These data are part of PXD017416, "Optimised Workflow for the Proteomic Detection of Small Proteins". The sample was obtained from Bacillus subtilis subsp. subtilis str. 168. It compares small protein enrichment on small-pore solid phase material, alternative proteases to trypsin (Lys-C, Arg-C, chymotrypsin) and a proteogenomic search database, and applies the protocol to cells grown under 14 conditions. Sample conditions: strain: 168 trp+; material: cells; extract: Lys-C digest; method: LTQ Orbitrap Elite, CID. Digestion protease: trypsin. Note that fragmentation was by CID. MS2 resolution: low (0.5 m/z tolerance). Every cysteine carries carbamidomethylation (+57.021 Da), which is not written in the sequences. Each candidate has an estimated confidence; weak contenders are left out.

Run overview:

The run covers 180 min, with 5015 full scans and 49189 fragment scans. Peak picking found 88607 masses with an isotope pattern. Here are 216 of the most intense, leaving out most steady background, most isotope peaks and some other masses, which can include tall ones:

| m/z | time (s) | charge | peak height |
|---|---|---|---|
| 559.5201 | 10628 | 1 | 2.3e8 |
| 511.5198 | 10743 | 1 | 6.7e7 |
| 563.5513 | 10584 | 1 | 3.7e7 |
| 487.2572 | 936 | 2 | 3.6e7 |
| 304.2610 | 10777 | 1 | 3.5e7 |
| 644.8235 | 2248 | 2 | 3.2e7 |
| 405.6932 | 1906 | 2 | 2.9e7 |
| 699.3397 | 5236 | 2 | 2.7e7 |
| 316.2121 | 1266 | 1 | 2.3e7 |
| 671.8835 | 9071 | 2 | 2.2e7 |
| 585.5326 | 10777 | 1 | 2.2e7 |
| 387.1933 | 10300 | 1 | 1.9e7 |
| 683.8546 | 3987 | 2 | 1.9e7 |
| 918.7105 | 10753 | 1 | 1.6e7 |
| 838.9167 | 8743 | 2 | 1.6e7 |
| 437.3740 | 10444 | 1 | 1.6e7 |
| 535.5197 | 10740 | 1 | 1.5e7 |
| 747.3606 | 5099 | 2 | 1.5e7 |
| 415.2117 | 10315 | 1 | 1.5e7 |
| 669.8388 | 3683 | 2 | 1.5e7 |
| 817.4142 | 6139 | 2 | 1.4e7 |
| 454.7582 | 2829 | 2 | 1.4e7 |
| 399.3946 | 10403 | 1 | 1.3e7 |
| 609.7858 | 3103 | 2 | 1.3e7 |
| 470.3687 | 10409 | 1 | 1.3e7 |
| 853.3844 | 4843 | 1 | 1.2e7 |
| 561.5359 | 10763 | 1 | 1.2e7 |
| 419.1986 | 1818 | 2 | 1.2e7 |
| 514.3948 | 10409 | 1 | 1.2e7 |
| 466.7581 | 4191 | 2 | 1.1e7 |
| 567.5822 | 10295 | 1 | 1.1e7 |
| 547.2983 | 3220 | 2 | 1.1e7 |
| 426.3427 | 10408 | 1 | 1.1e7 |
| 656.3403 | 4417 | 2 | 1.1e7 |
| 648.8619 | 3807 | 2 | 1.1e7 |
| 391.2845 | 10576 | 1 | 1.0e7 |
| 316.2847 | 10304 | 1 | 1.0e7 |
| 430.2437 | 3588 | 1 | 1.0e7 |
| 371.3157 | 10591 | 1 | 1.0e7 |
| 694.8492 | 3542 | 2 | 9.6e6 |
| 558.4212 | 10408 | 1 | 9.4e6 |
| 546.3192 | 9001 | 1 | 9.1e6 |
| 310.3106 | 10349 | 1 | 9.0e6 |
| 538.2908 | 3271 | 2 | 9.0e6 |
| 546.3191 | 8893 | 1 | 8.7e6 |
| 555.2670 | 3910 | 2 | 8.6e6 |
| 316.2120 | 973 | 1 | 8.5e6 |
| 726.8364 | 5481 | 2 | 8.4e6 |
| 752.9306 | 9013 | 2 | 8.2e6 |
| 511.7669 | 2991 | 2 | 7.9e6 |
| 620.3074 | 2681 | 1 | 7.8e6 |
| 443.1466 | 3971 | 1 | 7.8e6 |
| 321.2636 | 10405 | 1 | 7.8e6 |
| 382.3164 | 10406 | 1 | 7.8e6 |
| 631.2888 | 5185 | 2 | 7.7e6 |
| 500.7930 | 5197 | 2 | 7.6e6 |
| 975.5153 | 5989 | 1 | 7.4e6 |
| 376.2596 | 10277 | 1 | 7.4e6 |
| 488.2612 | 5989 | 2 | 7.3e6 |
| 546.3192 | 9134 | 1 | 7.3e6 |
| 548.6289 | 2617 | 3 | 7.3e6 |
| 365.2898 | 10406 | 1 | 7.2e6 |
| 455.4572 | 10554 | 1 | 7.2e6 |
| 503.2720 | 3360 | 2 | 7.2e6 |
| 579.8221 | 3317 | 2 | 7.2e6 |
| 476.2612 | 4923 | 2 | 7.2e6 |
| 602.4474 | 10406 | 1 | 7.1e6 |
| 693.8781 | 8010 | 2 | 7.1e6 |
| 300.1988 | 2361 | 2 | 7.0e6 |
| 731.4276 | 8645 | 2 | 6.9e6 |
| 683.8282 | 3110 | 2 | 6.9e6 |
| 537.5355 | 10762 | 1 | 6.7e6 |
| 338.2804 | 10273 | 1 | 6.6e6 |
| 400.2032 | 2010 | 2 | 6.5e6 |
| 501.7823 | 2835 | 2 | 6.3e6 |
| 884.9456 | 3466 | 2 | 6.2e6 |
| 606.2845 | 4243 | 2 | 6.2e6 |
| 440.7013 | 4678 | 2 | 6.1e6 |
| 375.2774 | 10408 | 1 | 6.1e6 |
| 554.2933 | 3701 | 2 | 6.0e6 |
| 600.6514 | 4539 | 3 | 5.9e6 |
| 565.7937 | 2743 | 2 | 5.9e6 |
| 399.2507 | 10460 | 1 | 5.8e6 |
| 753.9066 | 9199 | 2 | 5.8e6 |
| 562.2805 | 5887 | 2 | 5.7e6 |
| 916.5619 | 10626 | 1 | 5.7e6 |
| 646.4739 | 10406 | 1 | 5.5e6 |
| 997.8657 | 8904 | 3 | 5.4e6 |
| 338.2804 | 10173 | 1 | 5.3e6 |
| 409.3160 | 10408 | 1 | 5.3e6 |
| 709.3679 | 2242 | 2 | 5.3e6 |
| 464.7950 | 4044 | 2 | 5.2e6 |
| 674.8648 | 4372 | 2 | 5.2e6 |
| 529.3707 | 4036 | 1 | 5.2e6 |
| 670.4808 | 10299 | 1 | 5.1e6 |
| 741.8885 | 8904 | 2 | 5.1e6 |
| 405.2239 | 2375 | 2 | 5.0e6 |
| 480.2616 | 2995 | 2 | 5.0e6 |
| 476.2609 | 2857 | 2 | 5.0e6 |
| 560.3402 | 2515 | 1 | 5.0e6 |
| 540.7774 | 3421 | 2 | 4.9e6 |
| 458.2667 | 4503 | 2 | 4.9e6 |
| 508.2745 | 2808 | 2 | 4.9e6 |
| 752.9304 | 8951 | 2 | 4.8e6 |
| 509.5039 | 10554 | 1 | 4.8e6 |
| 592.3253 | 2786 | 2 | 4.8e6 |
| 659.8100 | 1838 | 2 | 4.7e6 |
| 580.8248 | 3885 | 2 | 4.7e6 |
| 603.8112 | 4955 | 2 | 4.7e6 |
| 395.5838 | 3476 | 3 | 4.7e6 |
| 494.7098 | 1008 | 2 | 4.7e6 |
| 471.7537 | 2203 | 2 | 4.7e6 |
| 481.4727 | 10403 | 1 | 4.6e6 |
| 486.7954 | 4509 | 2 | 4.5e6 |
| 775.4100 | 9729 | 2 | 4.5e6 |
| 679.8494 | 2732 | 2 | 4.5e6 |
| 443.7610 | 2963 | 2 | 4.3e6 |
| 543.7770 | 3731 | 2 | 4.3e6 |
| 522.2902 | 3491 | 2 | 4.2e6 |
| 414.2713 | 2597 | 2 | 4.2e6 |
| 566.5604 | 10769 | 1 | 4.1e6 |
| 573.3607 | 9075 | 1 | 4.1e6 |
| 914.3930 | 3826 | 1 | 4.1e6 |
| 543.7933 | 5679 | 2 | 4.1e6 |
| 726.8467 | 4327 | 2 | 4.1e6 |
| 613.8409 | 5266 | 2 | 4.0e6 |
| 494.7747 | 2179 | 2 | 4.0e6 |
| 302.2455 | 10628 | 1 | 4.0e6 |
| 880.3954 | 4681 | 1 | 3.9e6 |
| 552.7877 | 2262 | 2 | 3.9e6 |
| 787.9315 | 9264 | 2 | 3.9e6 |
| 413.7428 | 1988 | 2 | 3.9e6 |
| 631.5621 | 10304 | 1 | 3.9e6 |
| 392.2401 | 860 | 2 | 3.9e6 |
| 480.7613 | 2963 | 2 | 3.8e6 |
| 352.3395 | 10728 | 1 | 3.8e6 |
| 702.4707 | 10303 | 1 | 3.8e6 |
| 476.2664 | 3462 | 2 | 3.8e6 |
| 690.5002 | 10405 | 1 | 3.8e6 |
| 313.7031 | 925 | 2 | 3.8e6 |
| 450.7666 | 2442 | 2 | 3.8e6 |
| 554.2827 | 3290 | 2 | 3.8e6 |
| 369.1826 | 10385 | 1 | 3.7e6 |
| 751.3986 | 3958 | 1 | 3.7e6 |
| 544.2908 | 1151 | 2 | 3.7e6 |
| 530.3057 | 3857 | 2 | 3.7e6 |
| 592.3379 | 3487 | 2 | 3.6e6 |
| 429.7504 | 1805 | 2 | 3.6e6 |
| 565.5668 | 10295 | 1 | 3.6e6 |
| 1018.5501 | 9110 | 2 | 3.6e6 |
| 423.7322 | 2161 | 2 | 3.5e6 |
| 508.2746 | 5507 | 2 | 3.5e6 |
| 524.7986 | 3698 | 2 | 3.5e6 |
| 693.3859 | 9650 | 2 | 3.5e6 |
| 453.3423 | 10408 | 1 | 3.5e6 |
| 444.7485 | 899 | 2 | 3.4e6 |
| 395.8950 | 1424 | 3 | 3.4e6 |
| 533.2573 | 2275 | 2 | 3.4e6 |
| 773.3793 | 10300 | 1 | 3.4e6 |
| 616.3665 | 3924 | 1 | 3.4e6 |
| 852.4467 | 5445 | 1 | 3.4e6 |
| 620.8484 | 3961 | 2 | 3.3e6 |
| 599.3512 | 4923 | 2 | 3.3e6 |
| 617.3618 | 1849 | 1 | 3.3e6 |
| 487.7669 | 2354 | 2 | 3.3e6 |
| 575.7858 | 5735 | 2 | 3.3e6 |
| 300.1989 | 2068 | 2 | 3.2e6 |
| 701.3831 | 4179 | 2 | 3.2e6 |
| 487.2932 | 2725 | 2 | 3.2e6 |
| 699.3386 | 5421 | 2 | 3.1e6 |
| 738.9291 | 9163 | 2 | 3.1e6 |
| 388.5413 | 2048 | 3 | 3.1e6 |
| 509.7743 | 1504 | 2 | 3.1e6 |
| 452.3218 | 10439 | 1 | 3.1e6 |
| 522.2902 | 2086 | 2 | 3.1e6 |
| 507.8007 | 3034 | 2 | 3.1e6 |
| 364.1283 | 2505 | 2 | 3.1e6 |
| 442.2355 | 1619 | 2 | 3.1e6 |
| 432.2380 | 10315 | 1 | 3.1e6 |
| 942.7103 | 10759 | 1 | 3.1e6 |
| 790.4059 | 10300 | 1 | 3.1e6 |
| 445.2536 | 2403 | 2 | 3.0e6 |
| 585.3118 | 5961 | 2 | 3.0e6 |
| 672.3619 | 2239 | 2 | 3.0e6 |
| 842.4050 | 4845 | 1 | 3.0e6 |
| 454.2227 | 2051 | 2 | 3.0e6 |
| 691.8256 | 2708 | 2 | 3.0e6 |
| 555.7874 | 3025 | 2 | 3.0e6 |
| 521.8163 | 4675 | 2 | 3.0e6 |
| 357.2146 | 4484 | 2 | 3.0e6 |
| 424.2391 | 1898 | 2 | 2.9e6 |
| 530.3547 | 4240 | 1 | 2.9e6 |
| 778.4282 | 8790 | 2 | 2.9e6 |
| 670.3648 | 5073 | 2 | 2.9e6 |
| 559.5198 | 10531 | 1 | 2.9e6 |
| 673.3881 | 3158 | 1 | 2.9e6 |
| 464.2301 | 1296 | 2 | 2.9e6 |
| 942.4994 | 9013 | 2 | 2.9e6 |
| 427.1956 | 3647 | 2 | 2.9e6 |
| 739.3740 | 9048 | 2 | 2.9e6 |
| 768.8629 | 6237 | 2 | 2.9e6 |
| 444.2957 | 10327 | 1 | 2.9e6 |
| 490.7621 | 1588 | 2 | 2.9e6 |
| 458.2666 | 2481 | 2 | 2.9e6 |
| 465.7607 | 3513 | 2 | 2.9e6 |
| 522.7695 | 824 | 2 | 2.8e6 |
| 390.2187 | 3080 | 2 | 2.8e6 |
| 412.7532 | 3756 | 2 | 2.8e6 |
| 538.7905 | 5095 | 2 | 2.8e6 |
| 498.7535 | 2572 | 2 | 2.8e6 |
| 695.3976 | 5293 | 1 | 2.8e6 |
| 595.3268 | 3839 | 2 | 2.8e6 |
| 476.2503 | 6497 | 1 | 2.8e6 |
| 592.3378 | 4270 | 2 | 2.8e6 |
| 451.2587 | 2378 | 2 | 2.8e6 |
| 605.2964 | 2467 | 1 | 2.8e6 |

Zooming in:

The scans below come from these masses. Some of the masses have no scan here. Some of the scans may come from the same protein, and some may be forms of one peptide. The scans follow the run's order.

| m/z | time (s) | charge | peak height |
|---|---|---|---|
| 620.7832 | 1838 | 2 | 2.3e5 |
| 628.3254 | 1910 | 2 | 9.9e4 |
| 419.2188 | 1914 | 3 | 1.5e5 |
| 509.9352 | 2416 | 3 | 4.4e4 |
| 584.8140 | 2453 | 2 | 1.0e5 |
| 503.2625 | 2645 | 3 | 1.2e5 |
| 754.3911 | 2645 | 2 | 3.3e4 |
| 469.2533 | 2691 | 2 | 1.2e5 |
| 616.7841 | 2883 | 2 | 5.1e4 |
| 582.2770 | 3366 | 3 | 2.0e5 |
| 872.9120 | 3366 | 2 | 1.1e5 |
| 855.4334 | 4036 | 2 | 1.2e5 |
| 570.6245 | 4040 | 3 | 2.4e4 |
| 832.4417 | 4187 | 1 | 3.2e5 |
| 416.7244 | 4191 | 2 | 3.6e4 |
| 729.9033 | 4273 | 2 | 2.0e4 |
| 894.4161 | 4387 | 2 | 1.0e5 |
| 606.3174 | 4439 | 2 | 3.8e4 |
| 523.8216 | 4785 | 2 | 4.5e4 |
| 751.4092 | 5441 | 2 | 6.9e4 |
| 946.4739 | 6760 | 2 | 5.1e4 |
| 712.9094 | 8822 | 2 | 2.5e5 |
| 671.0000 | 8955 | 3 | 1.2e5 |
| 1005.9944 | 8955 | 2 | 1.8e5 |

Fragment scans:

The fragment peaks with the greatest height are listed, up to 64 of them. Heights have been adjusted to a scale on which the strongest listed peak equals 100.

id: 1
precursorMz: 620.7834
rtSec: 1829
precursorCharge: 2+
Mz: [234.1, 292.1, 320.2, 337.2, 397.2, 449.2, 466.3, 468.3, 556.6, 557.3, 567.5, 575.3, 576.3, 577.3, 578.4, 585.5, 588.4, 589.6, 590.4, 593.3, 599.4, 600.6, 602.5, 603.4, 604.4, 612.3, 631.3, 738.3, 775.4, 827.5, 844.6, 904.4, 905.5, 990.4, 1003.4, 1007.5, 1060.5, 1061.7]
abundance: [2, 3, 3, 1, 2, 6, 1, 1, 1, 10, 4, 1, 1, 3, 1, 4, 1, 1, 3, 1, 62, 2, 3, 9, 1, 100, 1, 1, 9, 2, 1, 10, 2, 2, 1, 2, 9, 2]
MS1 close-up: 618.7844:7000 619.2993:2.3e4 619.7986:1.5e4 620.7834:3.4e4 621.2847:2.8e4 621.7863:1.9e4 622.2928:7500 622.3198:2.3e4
Fragment matches: y2 +SK = 234.1 | y3 +Y = 397.2 | y4 +A = 468.3 | y7 +GSY = 775.4 | y8 +E = 904.4 | y10 +GV = 1060.5 | b3-NH3 = 320.2 | b4-NH3 = 449.2 | b9-NH3 = 990.4 | parent-H2O^2 = 612.3 | y8 isotope = 905.5 | y10 isotope = 1061.7
Possible peptides:
- [Carbamyl]-HGVEGSYAYSK [90%]

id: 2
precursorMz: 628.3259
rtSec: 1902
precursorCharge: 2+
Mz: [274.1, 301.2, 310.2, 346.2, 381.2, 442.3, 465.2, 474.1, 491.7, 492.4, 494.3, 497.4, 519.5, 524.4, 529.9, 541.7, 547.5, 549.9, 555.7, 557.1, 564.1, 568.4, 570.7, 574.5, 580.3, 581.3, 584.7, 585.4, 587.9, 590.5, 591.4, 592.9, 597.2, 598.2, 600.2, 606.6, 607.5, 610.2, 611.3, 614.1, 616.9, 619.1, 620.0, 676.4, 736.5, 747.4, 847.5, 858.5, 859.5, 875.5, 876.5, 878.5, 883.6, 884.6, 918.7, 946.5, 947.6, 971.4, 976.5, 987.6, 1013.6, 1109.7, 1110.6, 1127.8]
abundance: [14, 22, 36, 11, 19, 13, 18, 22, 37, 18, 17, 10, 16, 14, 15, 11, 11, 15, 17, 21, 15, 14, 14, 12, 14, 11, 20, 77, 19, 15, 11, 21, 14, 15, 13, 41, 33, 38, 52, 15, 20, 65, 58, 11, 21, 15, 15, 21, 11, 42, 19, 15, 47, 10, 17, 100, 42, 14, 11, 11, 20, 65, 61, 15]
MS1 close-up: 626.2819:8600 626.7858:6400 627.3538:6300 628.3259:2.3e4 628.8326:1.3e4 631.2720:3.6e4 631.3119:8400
Fragment matches: y2 +YK = 310.2 | y3 +A = 381.2 | y5 +AQ = 580.3 | y6 +R = 736.5 | y7 +F = 883.6 | y7^2 = 442.3 | y8^2 +V = 491.7 | b3 +SGE = 274.1 | b6 +VFR = 676.4 | b7 +A = 747.4 | b8 +Q = 875.5 | b9 +A = 946.5 | b10 +Y = 1109.7 | b8-NH3 = 858.5 | a8 = 847.5 | parent-H2O^2 = 619.1 | b8-NH3 isotope = 859.5 | b8 isotope = 876.5 | y7 isotope = 884.6 | b9 isotope = 947.6
Possible peptides:
- SGEVFRAQAYK [99%]

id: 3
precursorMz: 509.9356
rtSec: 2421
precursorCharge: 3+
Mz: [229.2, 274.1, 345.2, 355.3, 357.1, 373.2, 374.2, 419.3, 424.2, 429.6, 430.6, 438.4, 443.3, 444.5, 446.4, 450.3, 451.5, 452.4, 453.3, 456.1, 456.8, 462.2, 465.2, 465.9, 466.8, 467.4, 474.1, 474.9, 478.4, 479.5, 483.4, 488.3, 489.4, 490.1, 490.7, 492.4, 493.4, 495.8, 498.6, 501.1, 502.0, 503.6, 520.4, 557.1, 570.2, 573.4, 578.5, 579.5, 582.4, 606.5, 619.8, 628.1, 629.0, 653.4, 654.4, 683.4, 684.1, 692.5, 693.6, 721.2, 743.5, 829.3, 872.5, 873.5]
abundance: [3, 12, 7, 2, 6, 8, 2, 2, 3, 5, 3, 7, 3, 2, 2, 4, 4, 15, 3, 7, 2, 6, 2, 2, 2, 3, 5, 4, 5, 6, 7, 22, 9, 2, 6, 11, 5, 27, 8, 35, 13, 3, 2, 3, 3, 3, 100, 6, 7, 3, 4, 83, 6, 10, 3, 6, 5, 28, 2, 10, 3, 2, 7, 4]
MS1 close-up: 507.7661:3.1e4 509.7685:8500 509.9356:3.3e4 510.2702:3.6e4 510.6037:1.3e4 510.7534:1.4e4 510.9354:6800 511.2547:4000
Against scan 2, the neutral mass is about 272.15 Da heavier. Recurring here: scan 2's b3. Shifted by that mass, divided by the ion's charge: that scan's y2 to 582.4 (y4 here), y3 to 653.4 (y5 here), y7^2 to 578.5 (y9^2 here), y8^2 to 628.1 (y10^2 here).
Fragment matches: y3 +K[Carbamyl]TK = 419.3 | y4 +Y = 582.4 | y5 +A = 653.4 | y9^2 = 578.5 | y10^2 +V = 628.1 | y11^2 +E = 692.5 | y12^2 +G = 721.2 | b3 +SGE = 274.1 | b4 +V = 373.2 | b5 +F = 520.4 | y8-H2O^2 = 495.8 | a5 = 492.4 | y5 isotope = 654.4
Possible peptides:
- SGEVFRAQAYK[Carbamyl]TK [70%]
- SGEVFRAQAYKTK[Carbamyl] [20%]

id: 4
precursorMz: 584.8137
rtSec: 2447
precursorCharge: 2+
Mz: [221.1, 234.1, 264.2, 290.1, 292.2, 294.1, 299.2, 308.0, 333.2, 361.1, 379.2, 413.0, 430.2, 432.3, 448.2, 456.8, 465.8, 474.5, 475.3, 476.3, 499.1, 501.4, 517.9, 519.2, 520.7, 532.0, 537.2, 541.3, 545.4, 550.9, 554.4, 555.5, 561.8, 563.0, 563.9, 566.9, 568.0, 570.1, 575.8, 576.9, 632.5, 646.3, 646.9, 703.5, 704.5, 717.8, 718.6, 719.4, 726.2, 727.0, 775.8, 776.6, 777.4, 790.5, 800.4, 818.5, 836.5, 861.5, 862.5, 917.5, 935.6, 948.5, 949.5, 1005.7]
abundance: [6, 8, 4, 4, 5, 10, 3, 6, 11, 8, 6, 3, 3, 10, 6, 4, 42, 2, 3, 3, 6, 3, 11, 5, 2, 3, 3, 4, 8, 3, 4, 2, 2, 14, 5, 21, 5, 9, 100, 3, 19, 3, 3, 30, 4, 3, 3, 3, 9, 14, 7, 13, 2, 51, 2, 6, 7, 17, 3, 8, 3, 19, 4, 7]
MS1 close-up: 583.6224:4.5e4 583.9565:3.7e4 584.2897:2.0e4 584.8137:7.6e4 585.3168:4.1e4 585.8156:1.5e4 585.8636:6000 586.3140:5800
Fragment matches: y2 +SK = 234.1 | y3 +V = 333.2 | y4 +V = 432.3 | y5 +I = 545.4 | y6 +S = 632.5 | y7 +A = 703.5 | y8 +S = 790.5 | y9 +A = 861.5 | y10 +S = 948.5 | y11 +G = 1005.7 | b2 +YG = 221.1 | b4 +SA = 379.2 | b6 +SA = 537.2 | b9 +SIV = 836.5 | b10 +V = 935.6 | b3-H2O = 290.1 | b4-H2O = 361.1 | b5-H2O = 448.2 | b8-H2O = 719.4 | b9-H2O = 818.5 | b10-H2O = 917.5 | y10-H2O^2 or b5 = 465.8 | parent-H2O^2 = 575.8 | y7 isotope = 704.5 | y9 isotope = 862.5 | y10 isotope = 949.5
Possible peptides:
- YGSASASIVVSK [99%]

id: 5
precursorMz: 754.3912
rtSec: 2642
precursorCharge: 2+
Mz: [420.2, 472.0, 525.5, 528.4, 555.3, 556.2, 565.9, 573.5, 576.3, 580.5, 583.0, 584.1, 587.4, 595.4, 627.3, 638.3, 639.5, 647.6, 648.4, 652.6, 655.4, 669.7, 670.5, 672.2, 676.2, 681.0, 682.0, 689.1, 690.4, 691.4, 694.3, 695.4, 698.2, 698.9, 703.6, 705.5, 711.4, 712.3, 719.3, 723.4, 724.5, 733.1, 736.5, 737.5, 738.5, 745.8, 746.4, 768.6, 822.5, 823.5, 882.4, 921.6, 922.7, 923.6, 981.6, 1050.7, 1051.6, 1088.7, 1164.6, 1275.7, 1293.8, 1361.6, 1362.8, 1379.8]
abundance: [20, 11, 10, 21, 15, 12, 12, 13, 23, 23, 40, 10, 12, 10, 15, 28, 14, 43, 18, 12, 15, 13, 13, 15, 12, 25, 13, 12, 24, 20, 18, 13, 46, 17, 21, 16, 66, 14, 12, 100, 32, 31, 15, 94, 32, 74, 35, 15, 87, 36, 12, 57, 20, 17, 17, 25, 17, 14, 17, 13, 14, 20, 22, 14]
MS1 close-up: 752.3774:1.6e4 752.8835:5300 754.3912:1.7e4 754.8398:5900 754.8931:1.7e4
Fragment matches: y4 = 420.2 | y5 +R = 576.3 | y6 +F = 723.4 | y7 +V = 822.5 | y8 +V = 921.6 | y9 +E = 1050.7 | y10 +N = 1164.6 | y10^2 = 583.0 | y11 +E = 1293.8 | y11^2 = 647.6 | y12^2 +T = 698.2 | b5 = 587.4 | b9 = 1088.7 | b12 +SGE = 1361.6 | parent-H2O^2 = 745.8 | y6 isotope = 724.5 | y7 isotope = 823.5 | y8 isotope = 922.7 | y9 isotope = 1051.6
Possible peptides:
- ITENEVVFRSGEK [99%]

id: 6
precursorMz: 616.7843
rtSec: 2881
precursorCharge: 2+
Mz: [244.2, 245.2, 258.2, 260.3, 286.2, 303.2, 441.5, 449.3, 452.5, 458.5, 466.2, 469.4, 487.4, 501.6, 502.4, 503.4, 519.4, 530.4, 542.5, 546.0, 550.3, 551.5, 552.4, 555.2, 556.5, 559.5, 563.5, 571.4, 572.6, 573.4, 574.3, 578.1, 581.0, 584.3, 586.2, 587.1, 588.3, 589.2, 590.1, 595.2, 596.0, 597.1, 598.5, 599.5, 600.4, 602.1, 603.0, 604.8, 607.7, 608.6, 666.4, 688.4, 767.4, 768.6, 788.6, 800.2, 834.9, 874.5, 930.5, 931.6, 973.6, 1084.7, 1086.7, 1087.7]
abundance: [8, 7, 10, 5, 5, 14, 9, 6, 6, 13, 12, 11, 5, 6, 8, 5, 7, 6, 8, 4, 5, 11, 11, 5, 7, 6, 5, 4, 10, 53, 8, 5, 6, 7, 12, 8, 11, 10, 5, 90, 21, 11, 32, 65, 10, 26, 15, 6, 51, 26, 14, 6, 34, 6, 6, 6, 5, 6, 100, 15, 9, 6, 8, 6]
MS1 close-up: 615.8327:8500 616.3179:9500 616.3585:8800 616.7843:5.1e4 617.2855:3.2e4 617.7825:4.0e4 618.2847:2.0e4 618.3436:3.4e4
Fragment matches: y4 = 519.4 | y4^2 = 260.3 | y5 +F = 666.4 | y6 +T = 767.4 | y7 +Y = 930.5 | y8^2 +K[Carbamyl] = 551.5 | b2 +MK[Carbamyl] = 303.2 | y2-H2O = 258.2 | y8-NH3 = 1084.7 | y8-H2O^2 = 542.5 | b2-NH3 = 286.2 | b3-NH3 = 449.3 | b4-NH3 = 550.3 | b3 or y7^2 = 466.2 | parent-H2O^2 = 607.7 | y6 isotope = 768.6 | y7 isotope = 931.6
Possible peptides:
- MK[Carbamyl]YTFNEEK [70%]
- [Carbamyl]-MKYTFNEEK [20%]

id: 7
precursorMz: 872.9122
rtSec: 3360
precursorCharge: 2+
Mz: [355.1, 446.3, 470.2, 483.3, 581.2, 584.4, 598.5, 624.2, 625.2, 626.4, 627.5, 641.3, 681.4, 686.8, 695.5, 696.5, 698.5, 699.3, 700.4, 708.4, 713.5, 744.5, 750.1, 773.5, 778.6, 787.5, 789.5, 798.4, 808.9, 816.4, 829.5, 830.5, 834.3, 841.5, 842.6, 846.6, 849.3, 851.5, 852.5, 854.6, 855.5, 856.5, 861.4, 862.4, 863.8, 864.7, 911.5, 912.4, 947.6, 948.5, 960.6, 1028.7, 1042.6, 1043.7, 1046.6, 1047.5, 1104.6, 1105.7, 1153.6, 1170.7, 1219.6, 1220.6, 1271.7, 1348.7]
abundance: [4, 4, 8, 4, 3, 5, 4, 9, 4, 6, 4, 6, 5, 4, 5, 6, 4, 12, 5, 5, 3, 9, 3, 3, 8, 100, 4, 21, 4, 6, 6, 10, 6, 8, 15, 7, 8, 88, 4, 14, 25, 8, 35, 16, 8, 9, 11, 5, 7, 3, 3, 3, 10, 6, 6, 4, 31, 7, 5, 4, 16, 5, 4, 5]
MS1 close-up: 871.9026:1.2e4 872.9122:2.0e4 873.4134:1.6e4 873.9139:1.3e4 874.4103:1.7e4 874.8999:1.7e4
Fragment matches: y5 = 584.4 | y6 +D = 699.3 | y7 +V = 798.4 | y8 +I = 911.5 | y9 +M = 1042.6 | y10 +Q = 1170.7 | y12^2 +TT = 686.8 | y13^2 +D = 744.5 | b8 = 834.3 | b9 +I = 947.6 | b10 +V = 1046.6 | y6-H2O = 681.4 | y10-NH3 = 1153.6 | b4-H2O = 355.1 | b8-H2O = 816.4 | b10-H2O = 1028.7 | a5 = 446.3 | y6 isotope = 700.4 | y8 isotope = 912.4 | b9 isotope = 948.5 | y9 isotope = 1043.7 | b10 isotope = 1047.5
Possible peptides:
- TGVDTTQMIVDQDGHK [99%]

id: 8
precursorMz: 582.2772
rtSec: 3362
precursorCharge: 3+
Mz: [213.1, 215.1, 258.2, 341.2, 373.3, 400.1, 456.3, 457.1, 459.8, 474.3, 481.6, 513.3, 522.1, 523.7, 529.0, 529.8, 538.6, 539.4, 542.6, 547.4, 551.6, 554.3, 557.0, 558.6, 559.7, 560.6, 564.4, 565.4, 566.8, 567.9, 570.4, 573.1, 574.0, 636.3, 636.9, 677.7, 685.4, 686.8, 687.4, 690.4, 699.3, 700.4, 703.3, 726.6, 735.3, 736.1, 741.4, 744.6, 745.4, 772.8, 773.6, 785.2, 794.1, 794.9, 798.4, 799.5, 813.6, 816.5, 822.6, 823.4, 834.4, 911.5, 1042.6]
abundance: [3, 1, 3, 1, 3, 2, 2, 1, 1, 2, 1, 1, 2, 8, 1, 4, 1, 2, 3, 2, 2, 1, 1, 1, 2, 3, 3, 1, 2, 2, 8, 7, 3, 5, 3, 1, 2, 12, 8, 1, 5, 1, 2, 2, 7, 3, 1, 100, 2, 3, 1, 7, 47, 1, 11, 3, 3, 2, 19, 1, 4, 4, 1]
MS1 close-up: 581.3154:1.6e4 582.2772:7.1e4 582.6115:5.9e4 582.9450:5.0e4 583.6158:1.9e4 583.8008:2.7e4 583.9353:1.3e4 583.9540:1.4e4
The same neutral mass as scan 7, at another charge and at about the same time. Recurring here: that scan's b8, y6, y7, y8, y12^2 and y13^2.
Fragment matches: y6 = 699.3 | y7 +V = 798.4 | y8 +I = 911.5 | y9^2 +M = 522.1 | y12^2 +TTQ = 686.8 | y13^2 +D = 744.6 | y14^2 +V = 794.1 | y15^2 +G = 822.6 | b3 +TGV = 258.2 | b4 +D = 373.3 | b8 = 834.4 | y13-H2O^2 = 735.3 | b8-H2O = 816.5 | y6 isotope = 700.4 | y7 isotope = 799.5
Possible peptides:
- TGVDTTQMIVDQDGHK [99%]

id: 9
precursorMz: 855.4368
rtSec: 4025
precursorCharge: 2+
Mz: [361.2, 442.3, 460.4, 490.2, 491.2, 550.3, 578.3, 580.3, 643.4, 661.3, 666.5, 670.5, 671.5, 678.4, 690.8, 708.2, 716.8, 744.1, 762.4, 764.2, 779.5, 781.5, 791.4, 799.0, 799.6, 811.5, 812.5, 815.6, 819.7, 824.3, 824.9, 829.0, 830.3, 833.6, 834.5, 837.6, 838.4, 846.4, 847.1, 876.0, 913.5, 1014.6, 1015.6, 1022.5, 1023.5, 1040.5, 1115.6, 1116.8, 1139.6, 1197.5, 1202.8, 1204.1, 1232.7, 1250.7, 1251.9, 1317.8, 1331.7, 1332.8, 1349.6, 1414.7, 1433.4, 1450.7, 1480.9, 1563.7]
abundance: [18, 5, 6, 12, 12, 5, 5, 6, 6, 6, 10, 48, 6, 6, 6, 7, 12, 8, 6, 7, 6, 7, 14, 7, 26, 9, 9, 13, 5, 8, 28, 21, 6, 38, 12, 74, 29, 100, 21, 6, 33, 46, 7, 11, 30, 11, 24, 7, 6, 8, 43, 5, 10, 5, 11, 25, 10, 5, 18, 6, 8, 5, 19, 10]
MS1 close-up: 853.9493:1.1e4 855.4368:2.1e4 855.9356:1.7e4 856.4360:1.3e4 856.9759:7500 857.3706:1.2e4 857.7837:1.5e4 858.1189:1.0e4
Fragment matches: y3 +TIK = 361.2 | y4 +V = 460.4 | y6 +PI = 670.5 | y7 +E = 799.6 | y8 +N = 913.5 | y9 +T = 1014.6 | y10 +T = 1115.6 | y11 +S = 1202.8 | y12 +D = 1317.8 | y13 +Y = 1480.9 | y14^2 +T = 791.4 | b9 = 1040.5 | b11 +PI = 1250.7 | b12 +V = 1349.6 | b13 +T = 1450.7 | b14 +I = 1563.7 | y4-H2O = 442.3 | y7-H2O = 781.5 | b4-H2O = 490.2 | b4-NH3 = 491.2 | b5-NH3 = 578.3 | b6-H2O = 678.4 | b7-H2O = 779.5 | b9-H2O = 1022.5 | b9-NH3 = 1023.5 | b11-H2O = 1232.7 | b12-H2O = 1331.7 | parent-H2O^2 = 846.4 | y6 isotope = 671.5 | y9 isotope = 1015.6 | y10 isotope = 1116.8
Possible peptides:
- QTYDSTTNEPIVTIK [99%]

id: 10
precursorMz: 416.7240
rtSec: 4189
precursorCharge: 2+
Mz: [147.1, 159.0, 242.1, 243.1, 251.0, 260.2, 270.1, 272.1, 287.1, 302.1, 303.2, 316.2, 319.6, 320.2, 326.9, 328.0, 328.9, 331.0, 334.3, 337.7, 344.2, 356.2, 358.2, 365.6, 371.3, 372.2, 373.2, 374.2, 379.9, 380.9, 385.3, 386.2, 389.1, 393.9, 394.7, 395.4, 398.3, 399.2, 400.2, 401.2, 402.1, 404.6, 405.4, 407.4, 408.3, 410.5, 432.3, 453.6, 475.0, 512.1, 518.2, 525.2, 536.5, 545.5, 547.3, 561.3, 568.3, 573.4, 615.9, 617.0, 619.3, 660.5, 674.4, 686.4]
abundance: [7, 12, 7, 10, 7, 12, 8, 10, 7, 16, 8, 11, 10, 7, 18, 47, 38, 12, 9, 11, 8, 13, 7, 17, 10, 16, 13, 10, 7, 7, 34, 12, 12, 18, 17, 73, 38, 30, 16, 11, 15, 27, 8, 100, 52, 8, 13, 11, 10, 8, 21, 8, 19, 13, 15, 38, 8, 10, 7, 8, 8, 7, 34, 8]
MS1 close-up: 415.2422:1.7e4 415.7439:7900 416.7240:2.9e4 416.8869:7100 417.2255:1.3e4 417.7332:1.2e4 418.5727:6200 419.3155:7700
Fragment matches: y1 +K = 147.1 | y2 +L = 260.2 | y3 +A = 331.0 | y4 +T = 432.3 | y5 +E = 561.3 | y6 +I = 674.4 | b1 +[Carbamyl]-D = 159.0 | b2 +I = 272.1 | b5 +ETA = 573.4 | b6 +L = 686.4 | y2-H2O = 242.1 | y2-NH3 = 243.1 | parent-H2O^2 = 407.4
Possible peptides:
- [Carbamyl]-DIETALK [85%]

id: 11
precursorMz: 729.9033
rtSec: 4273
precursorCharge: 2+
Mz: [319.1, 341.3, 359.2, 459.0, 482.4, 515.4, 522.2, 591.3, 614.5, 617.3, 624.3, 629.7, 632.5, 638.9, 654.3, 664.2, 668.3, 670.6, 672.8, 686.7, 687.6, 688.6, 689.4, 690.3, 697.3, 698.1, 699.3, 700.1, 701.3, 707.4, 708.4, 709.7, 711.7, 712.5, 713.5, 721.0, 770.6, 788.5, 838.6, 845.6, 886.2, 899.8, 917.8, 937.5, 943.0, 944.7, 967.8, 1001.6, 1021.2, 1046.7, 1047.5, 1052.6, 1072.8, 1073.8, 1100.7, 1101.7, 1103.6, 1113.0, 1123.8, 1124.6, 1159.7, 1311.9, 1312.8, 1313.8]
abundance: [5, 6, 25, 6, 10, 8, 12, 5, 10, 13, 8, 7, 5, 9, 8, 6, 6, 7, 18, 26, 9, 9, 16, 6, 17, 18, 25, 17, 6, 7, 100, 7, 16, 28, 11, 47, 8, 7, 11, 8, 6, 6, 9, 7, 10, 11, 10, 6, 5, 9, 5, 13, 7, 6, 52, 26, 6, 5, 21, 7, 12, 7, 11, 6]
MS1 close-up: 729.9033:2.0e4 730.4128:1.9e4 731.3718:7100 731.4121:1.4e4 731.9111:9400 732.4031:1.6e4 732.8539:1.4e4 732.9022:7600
Fragment matches: y3 +PDK = 359.2 | y5 +GV = 515.4 | y6 +V = 614.5 | y8 +RF = 917.8 | y12^2 = 629.7 | y13^2 +N = 686.7 | b8 = 845.6 | b9 +V = 944.7 | b10 +G = 1001.6 | b11 +V = 1100.7 | b13 +PD = 1312.8 | y3-H2O = 341.3 | a7 = 670.6 | a11 = 1072.8 | parent-H2O^2 = 721.0 | b11 isotope = 1101.7 | b13 isotope = 1313.8
Possible peptides:
- SNIGVARFVGVPDK [65%]

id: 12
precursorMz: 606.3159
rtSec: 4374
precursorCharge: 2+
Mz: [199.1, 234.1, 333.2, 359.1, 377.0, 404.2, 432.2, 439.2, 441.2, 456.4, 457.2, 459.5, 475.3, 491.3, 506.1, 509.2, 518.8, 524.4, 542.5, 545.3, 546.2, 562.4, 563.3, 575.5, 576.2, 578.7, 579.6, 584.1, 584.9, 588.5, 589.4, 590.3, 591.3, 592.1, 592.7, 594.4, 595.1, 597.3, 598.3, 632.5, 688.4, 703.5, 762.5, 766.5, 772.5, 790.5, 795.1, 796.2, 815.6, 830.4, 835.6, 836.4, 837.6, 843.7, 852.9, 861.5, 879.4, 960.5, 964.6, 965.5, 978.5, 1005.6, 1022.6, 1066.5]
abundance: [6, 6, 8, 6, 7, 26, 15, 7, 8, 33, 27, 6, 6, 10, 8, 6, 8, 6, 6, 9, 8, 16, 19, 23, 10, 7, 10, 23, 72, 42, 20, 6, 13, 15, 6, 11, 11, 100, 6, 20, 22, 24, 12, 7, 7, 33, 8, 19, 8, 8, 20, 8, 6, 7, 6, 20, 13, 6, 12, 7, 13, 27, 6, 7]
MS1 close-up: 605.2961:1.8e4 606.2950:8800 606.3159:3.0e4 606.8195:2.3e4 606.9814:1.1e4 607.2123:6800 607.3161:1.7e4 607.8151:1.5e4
Relative to scan 4, this peptide measures about 43.00 Da heavier. Recurring here: that scan's y2, y4, y5, y6, y7, y8, y9 and y11. Shifted by that mass: that scan's b9 to 879.4, b10 to 978.5.
Fragment matches: y2 +SK = 234.1 | y4 +VV = 432.2 | y5 +I = 545.3 | y6 +S = 632.5 | y7 +A = 703.5 | y8 +S = 790.5 | y9 +A = 861.5 | y11 +GS = 1005.6 | b5 = 509.2 | b9 = 879.4 | b10 +V = 978.5 | y8-H2O = 772.5 | b4-H2O = 404.2 | b5-H2O = 491.3 | b10-H2O = 960.5 | b3-H2O or y3 = 333.2 | parent-H2O^2 = 597.3
Possible peptides:
- [Carbamyl]-YGSASASIVVSK [85%]

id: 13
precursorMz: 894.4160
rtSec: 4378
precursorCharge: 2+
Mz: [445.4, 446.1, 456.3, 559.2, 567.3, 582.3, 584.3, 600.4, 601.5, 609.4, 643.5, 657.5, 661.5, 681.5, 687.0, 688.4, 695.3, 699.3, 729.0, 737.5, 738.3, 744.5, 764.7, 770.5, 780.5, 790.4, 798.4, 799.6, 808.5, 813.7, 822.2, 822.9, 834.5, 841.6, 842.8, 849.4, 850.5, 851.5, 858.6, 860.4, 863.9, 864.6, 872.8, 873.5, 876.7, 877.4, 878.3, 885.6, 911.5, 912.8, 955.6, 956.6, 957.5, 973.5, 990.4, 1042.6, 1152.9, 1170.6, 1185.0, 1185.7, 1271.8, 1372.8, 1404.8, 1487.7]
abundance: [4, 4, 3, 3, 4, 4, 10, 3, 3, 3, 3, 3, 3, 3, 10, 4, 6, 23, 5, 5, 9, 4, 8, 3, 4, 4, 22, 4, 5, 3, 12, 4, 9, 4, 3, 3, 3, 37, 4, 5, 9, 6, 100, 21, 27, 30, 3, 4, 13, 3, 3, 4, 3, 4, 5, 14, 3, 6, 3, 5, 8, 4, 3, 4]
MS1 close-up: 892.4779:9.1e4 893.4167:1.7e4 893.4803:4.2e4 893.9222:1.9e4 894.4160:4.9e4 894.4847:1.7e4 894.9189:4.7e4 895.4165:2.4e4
Compared with scan 7, this peptide measures about 43.01 Da heavier. Shared peaks include that scan's y5, y6, y7, y8, y9, y10 and y12^2. Moved by the same mass: that scan's b8 to 877.4, b9 to 990.4.
Fragment matches: y4 = 456.3 | y5 +Q = 584.3 | y6 +D = 699.3 | y7 +V = 798.4 | y8 +I = 911.5 | y9 +M = 1042.6 | y10 +Q = 1170.6 | y11 +T = 1271.8 | y12 +T = 1372.8 | y12^2 = 687.0 | b8 = 877.4 | b9 +I = 990.4 | y5-NH3 = 567.3 | y7-H2O = 780.5 | b6-H2O = 600.4 | b8-NH3 = 860.4 | b9-NH3 = 973.5 | a8 = 849.4 | y7 isotope = 799.6 | b8 isotope = 878.3
Possible peptides:
- [Carbamyl]-TGVDTTQMIVDQDGHK [85%]

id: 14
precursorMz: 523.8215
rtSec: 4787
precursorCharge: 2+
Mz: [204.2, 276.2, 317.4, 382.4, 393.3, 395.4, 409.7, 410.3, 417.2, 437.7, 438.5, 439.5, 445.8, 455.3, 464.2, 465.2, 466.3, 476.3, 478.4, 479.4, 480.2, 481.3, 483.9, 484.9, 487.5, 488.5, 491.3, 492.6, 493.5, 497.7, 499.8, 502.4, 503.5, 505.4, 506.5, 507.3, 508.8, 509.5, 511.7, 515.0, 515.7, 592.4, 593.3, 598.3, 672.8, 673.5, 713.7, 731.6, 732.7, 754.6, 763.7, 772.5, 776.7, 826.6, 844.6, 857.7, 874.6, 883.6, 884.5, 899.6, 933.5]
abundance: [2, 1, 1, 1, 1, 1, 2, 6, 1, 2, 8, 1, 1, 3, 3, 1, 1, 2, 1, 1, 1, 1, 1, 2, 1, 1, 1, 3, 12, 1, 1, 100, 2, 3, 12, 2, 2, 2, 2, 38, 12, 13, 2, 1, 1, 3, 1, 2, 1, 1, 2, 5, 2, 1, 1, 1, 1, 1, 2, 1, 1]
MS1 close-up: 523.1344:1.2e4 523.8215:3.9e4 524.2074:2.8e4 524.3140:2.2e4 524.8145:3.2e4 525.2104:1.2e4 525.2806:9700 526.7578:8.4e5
Fragment matches: y2 +GK = 204.2 | y4 +FI = 464.2 | y6 +AG = 592.4 | b4 = 455.3 | parent-H2O^2 = 515.0 | parent-NH3^2 = 515.7 | y4 isotope = 465.2 | y6 isotope = 593.3
Possible peptides:
- [Carbamyl]-LGLKAGFIGK [45%]
- LGLK[Carbamyl]AGFIGK [45%]

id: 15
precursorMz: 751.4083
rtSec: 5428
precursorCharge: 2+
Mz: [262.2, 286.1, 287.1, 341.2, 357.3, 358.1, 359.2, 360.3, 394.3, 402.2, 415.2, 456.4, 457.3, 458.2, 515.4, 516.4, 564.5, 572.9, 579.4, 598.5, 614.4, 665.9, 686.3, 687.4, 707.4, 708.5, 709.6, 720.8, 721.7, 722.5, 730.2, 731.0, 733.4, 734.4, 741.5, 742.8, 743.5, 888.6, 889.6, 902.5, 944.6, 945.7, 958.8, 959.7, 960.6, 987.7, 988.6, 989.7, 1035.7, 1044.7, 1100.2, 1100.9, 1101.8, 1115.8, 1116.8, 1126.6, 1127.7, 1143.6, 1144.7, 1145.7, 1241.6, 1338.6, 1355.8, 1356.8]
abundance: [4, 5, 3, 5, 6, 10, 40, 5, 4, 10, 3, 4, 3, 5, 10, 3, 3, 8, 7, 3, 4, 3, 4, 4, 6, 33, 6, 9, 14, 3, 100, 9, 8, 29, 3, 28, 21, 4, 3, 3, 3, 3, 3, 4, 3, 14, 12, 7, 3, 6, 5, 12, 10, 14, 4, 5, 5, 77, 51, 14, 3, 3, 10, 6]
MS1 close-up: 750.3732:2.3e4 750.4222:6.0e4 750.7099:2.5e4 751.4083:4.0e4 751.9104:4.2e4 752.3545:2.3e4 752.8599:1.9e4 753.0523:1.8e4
Fragment matches: y2 +DK = 262.2 | y3 +P = 359.2 | y4 +V = 458.2 | y5 +G = 515.4 | y6 +V = 614.4 | y9 +ARF = 988.6 | y11 +GV = 1144.7 | b3 +[Carbamyl]-SNI = 358.1 | b4 +G = 415.2 | b7 +VAR = 741.5 | b8 +F = 888.6 | b9 +V = 987.7 | b10 +G = 1044.7 | b11 +V = 1143.6 | b13 +PD = 1355.8 | y11-NH3 = 1127.7 | b13-NH3 = 1338.6 | a11 = 1115.8 | y3 isotope = 360.3 | y5 isotope = 516.4 | y9 isotope = 989.7 | y11 isotope = 1145.7 | b13 isotope = 1356.8
Possible peptides:
- [Carbamyl]-SNIGVARFVGVPDK [90%]

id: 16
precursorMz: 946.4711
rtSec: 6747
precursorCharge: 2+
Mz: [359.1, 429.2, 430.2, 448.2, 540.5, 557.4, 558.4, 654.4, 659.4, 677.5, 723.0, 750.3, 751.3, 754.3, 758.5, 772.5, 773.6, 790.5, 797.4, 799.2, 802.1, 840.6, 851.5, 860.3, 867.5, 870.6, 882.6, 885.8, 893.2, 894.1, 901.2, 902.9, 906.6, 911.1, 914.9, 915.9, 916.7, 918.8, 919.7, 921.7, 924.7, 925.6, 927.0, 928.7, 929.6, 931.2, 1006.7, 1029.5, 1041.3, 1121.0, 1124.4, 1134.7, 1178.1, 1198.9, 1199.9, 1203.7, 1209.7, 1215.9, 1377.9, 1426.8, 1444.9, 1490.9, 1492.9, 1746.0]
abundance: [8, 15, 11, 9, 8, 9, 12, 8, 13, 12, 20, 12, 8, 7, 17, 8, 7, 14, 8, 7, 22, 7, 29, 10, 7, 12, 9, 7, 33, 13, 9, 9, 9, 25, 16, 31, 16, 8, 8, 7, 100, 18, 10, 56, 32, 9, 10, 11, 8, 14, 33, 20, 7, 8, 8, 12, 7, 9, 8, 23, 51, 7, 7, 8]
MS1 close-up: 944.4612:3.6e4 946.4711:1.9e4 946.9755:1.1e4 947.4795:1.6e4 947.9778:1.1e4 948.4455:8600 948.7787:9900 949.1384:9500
Fragment matches: y6 = 677.5 | y7 +L = 790.5 | y10 +SQE = 1134.7 | y13 +PNV = 1444.9 | y13^2 = 723.0 | y15^2 +SA = 802.1 | y16^2 +V = 851.5 | b4 = 448.2 | b6 +PN = 659.4 | b7 +V = 758.5 | b16 = 1746.0 | y7-H2O = 772.5 | y13-H2O = 1426.8
Possible peptides:
- [Carbamyl]-FVSAPNVSQELNTTDVK [90%]

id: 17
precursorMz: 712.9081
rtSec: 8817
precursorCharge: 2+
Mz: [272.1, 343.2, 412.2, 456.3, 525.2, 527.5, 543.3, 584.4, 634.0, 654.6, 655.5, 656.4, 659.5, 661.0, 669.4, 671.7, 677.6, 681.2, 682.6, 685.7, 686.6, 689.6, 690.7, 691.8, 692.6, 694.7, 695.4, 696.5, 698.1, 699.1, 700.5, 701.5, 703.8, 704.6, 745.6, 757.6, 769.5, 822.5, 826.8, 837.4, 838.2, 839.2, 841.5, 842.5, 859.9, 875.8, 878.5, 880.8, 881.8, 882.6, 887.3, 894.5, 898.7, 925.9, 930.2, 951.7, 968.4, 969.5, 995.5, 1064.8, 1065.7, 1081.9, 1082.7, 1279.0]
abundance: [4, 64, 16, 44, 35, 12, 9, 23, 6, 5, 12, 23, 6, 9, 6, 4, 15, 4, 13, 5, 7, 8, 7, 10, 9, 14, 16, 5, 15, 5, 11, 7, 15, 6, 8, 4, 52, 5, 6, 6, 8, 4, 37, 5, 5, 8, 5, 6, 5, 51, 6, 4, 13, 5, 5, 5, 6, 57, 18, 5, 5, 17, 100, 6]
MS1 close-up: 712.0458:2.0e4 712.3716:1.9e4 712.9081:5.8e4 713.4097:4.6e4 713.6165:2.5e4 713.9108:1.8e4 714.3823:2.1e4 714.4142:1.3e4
Fragment matches: y4 = 456.3 | y5 +A = 527.5 | y6 +G = 584.4 | y7 +A = 655.5 | y8 +N = 769.5 | y9 +L = 882.6 | y11 +SI = 1082.7 | y13^2 +LA = 634.0 | b2 +[Carbamyl]-DL = 272.1 | b5 +ASI = 543.3 | b6 +L = 656.4 | b8 +NA = 841.5 | b10 +GA = 969.5 | b4-H2O = 412.2 | b5-H2O = 525.2 | b3 or y3 = 343.2 | parent-H2O^2 = 703.8 | b8 isotope = 842.5
Possible peptides:
- [Carbamyl]-DLASILNAGALPVK [85%]

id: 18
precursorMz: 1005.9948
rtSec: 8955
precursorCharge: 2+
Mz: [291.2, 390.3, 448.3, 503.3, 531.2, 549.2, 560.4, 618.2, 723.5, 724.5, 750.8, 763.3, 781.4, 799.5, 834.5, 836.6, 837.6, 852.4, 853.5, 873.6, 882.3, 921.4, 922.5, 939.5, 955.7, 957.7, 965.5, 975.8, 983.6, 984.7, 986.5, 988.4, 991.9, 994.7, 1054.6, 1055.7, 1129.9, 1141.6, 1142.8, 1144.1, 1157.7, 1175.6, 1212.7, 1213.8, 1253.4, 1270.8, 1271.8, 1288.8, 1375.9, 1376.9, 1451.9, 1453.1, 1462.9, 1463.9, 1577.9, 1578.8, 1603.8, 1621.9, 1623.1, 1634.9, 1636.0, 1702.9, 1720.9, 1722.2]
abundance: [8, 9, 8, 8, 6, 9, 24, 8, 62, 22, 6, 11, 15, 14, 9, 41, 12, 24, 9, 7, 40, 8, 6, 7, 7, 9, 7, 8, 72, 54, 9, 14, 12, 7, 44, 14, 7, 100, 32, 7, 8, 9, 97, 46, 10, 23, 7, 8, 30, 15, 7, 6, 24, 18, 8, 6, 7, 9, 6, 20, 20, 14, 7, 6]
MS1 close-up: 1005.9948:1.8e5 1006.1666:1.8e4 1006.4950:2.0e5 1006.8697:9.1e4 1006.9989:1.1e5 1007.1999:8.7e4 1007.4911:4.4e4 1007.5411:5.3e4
Fragment matches: y3 +SGK = 291.2 | y4 +V = 390.3 | y5 +L = 503.3 | y6 +G = 560.4 | y7 +Y = 723.5 | y8 +I = 836.6 | y9 +F = 983.6 | y10 +A = 1054.6 | y11 +S = 1141.6 | y12 +A = 1212.7 | y13 +Y = 1375.9 | y14 +S = 1462.9 | y15 +D = 1577.9 | y16 +G = 1634.9 | y18^2 +GA = 882.3 | y19^2 +F = 955.7 | b6 = 549.2 | b8 +SY = 799.5 | b10 +AS = 957.7 | b12 +AF = 1175.6 | b13 +I = 1288.8 | b14 +Y = 1451.9 | b16 +GL = 1621.9 | b17 +V = 1720.9 | y9-H2O = 965.5 | b6-H2O = 531.2 | b7-H2O = 618.2 | b8-H2O = 781.4 | b9-H2O = 852.4 | b10-H2O = 939.5 | b12-H2O = 1157.7 | b16-H2O = 1603.8 | b17-H2O = 1702.9 | y7 isotope = 724.5 | y8 isotope = 837.6 | b9-H2O isotope = 853.5 | y9 isotope = 984.7 | y10 isotope = 1055.7 | y11 isotope = 1142.8 | y12 isotope = 1213.8 | y13 isotope = 1376.9 | y14 isotope = 1463.9 | y15 isotope = 1578.8 | y16 isotope = 1636.0
Possible peptides:
- TFGAGDSYASAFIYGLVSGK [99%]

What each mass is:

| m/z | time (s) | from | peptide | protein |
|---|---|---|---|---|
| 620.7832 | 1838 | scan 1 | [Carbamyl]-HGVEGSYAYSK | iolC |
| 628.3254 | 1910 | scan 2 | SGEVFRAQAYK | iolC |
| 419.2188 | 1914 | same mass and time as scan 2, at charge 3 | SGEVFRAQAYK | iolC |
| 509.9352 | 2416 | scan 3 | SGEVFRAQAYK[Carbamyl]TK (site uncertain) | iolC |
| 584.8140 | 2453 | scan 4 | YGSASASIVVSK | iolC |
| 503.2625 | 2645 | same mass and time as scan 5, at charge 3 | ITENEVVFRSGEK | bdr |
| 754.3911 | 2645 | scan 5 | ITENEVVFRSGEK | bdr |
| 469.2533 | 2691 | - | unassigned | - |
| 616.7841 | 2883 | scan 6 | MK[Carbamyl]YTFNEEK (site uncertain) | iolC |
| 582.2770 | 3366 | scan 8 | TGVDTTQMIVDQDGHK | iolC |
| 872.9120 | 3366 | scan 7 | TGVDTTQMIVDQDGHK | iolC |
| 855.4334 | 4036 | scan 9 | QTYDSTTNEPIVTIK | secDF |
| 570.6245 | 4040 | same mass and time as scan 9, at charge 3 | QTYDSTTNEPIVTIK | secDF |
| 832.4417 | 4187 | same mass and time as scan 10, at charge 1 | [Carbamyl]-DIETALK | iolC |
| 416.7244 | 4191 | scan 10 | [Carbamyl]-DIETALK | iolC |
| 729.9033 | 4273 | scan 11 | SNIGVARFVGVPDK (uncertain) | secDF, if the peptide is right |
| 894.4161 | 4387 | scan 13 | [Carbamyl]-TGVDTTQMIVDQDGHK | iolC |
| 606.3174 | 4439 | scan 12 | [Carbamyl]-YGSASASIVVSK | iolC |
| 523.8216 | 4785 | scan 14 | [Carbamyl]-LGLKAGFIGK (site uncertain) | iolC |
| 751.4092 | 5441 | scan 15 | [Carbamyl]-SNIGVARFVGVPDK | secDF |
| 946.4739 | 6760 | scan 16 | [Carbamyl]-FVSAPNVSQELNTTDVK | secDF |
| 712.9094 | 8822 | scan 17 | [Carbamyl]-DLASILNAGALPVK | secDF |
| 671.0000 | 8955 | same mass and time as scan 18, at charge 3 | TFGAGDSYASAFIYGLVSGK | iolC |
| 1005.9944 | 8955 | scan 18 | TFGAGDSYASAFIYGLVSGK | iolC |

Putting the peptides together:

- Scans 1, 2, 3, 4, 6, 7, 8, 10, 12, 13, 14 and 18: 9 peptides of 5-dehydro-2-deoxygluconokinase (iolC, P42414). These scans cover residues 1-9, 56-65, 82-97, 239-262 and 266-304 of its 325 residues.
- Scans 9, 15, 16 and 17: 4 peptides of Protein translocase subunit SecDF (secDF, O32047). These scans cover residues 136-150, 196-212, 224-237 and 522-535 of its 737 residues. Scan 11 may belong here too.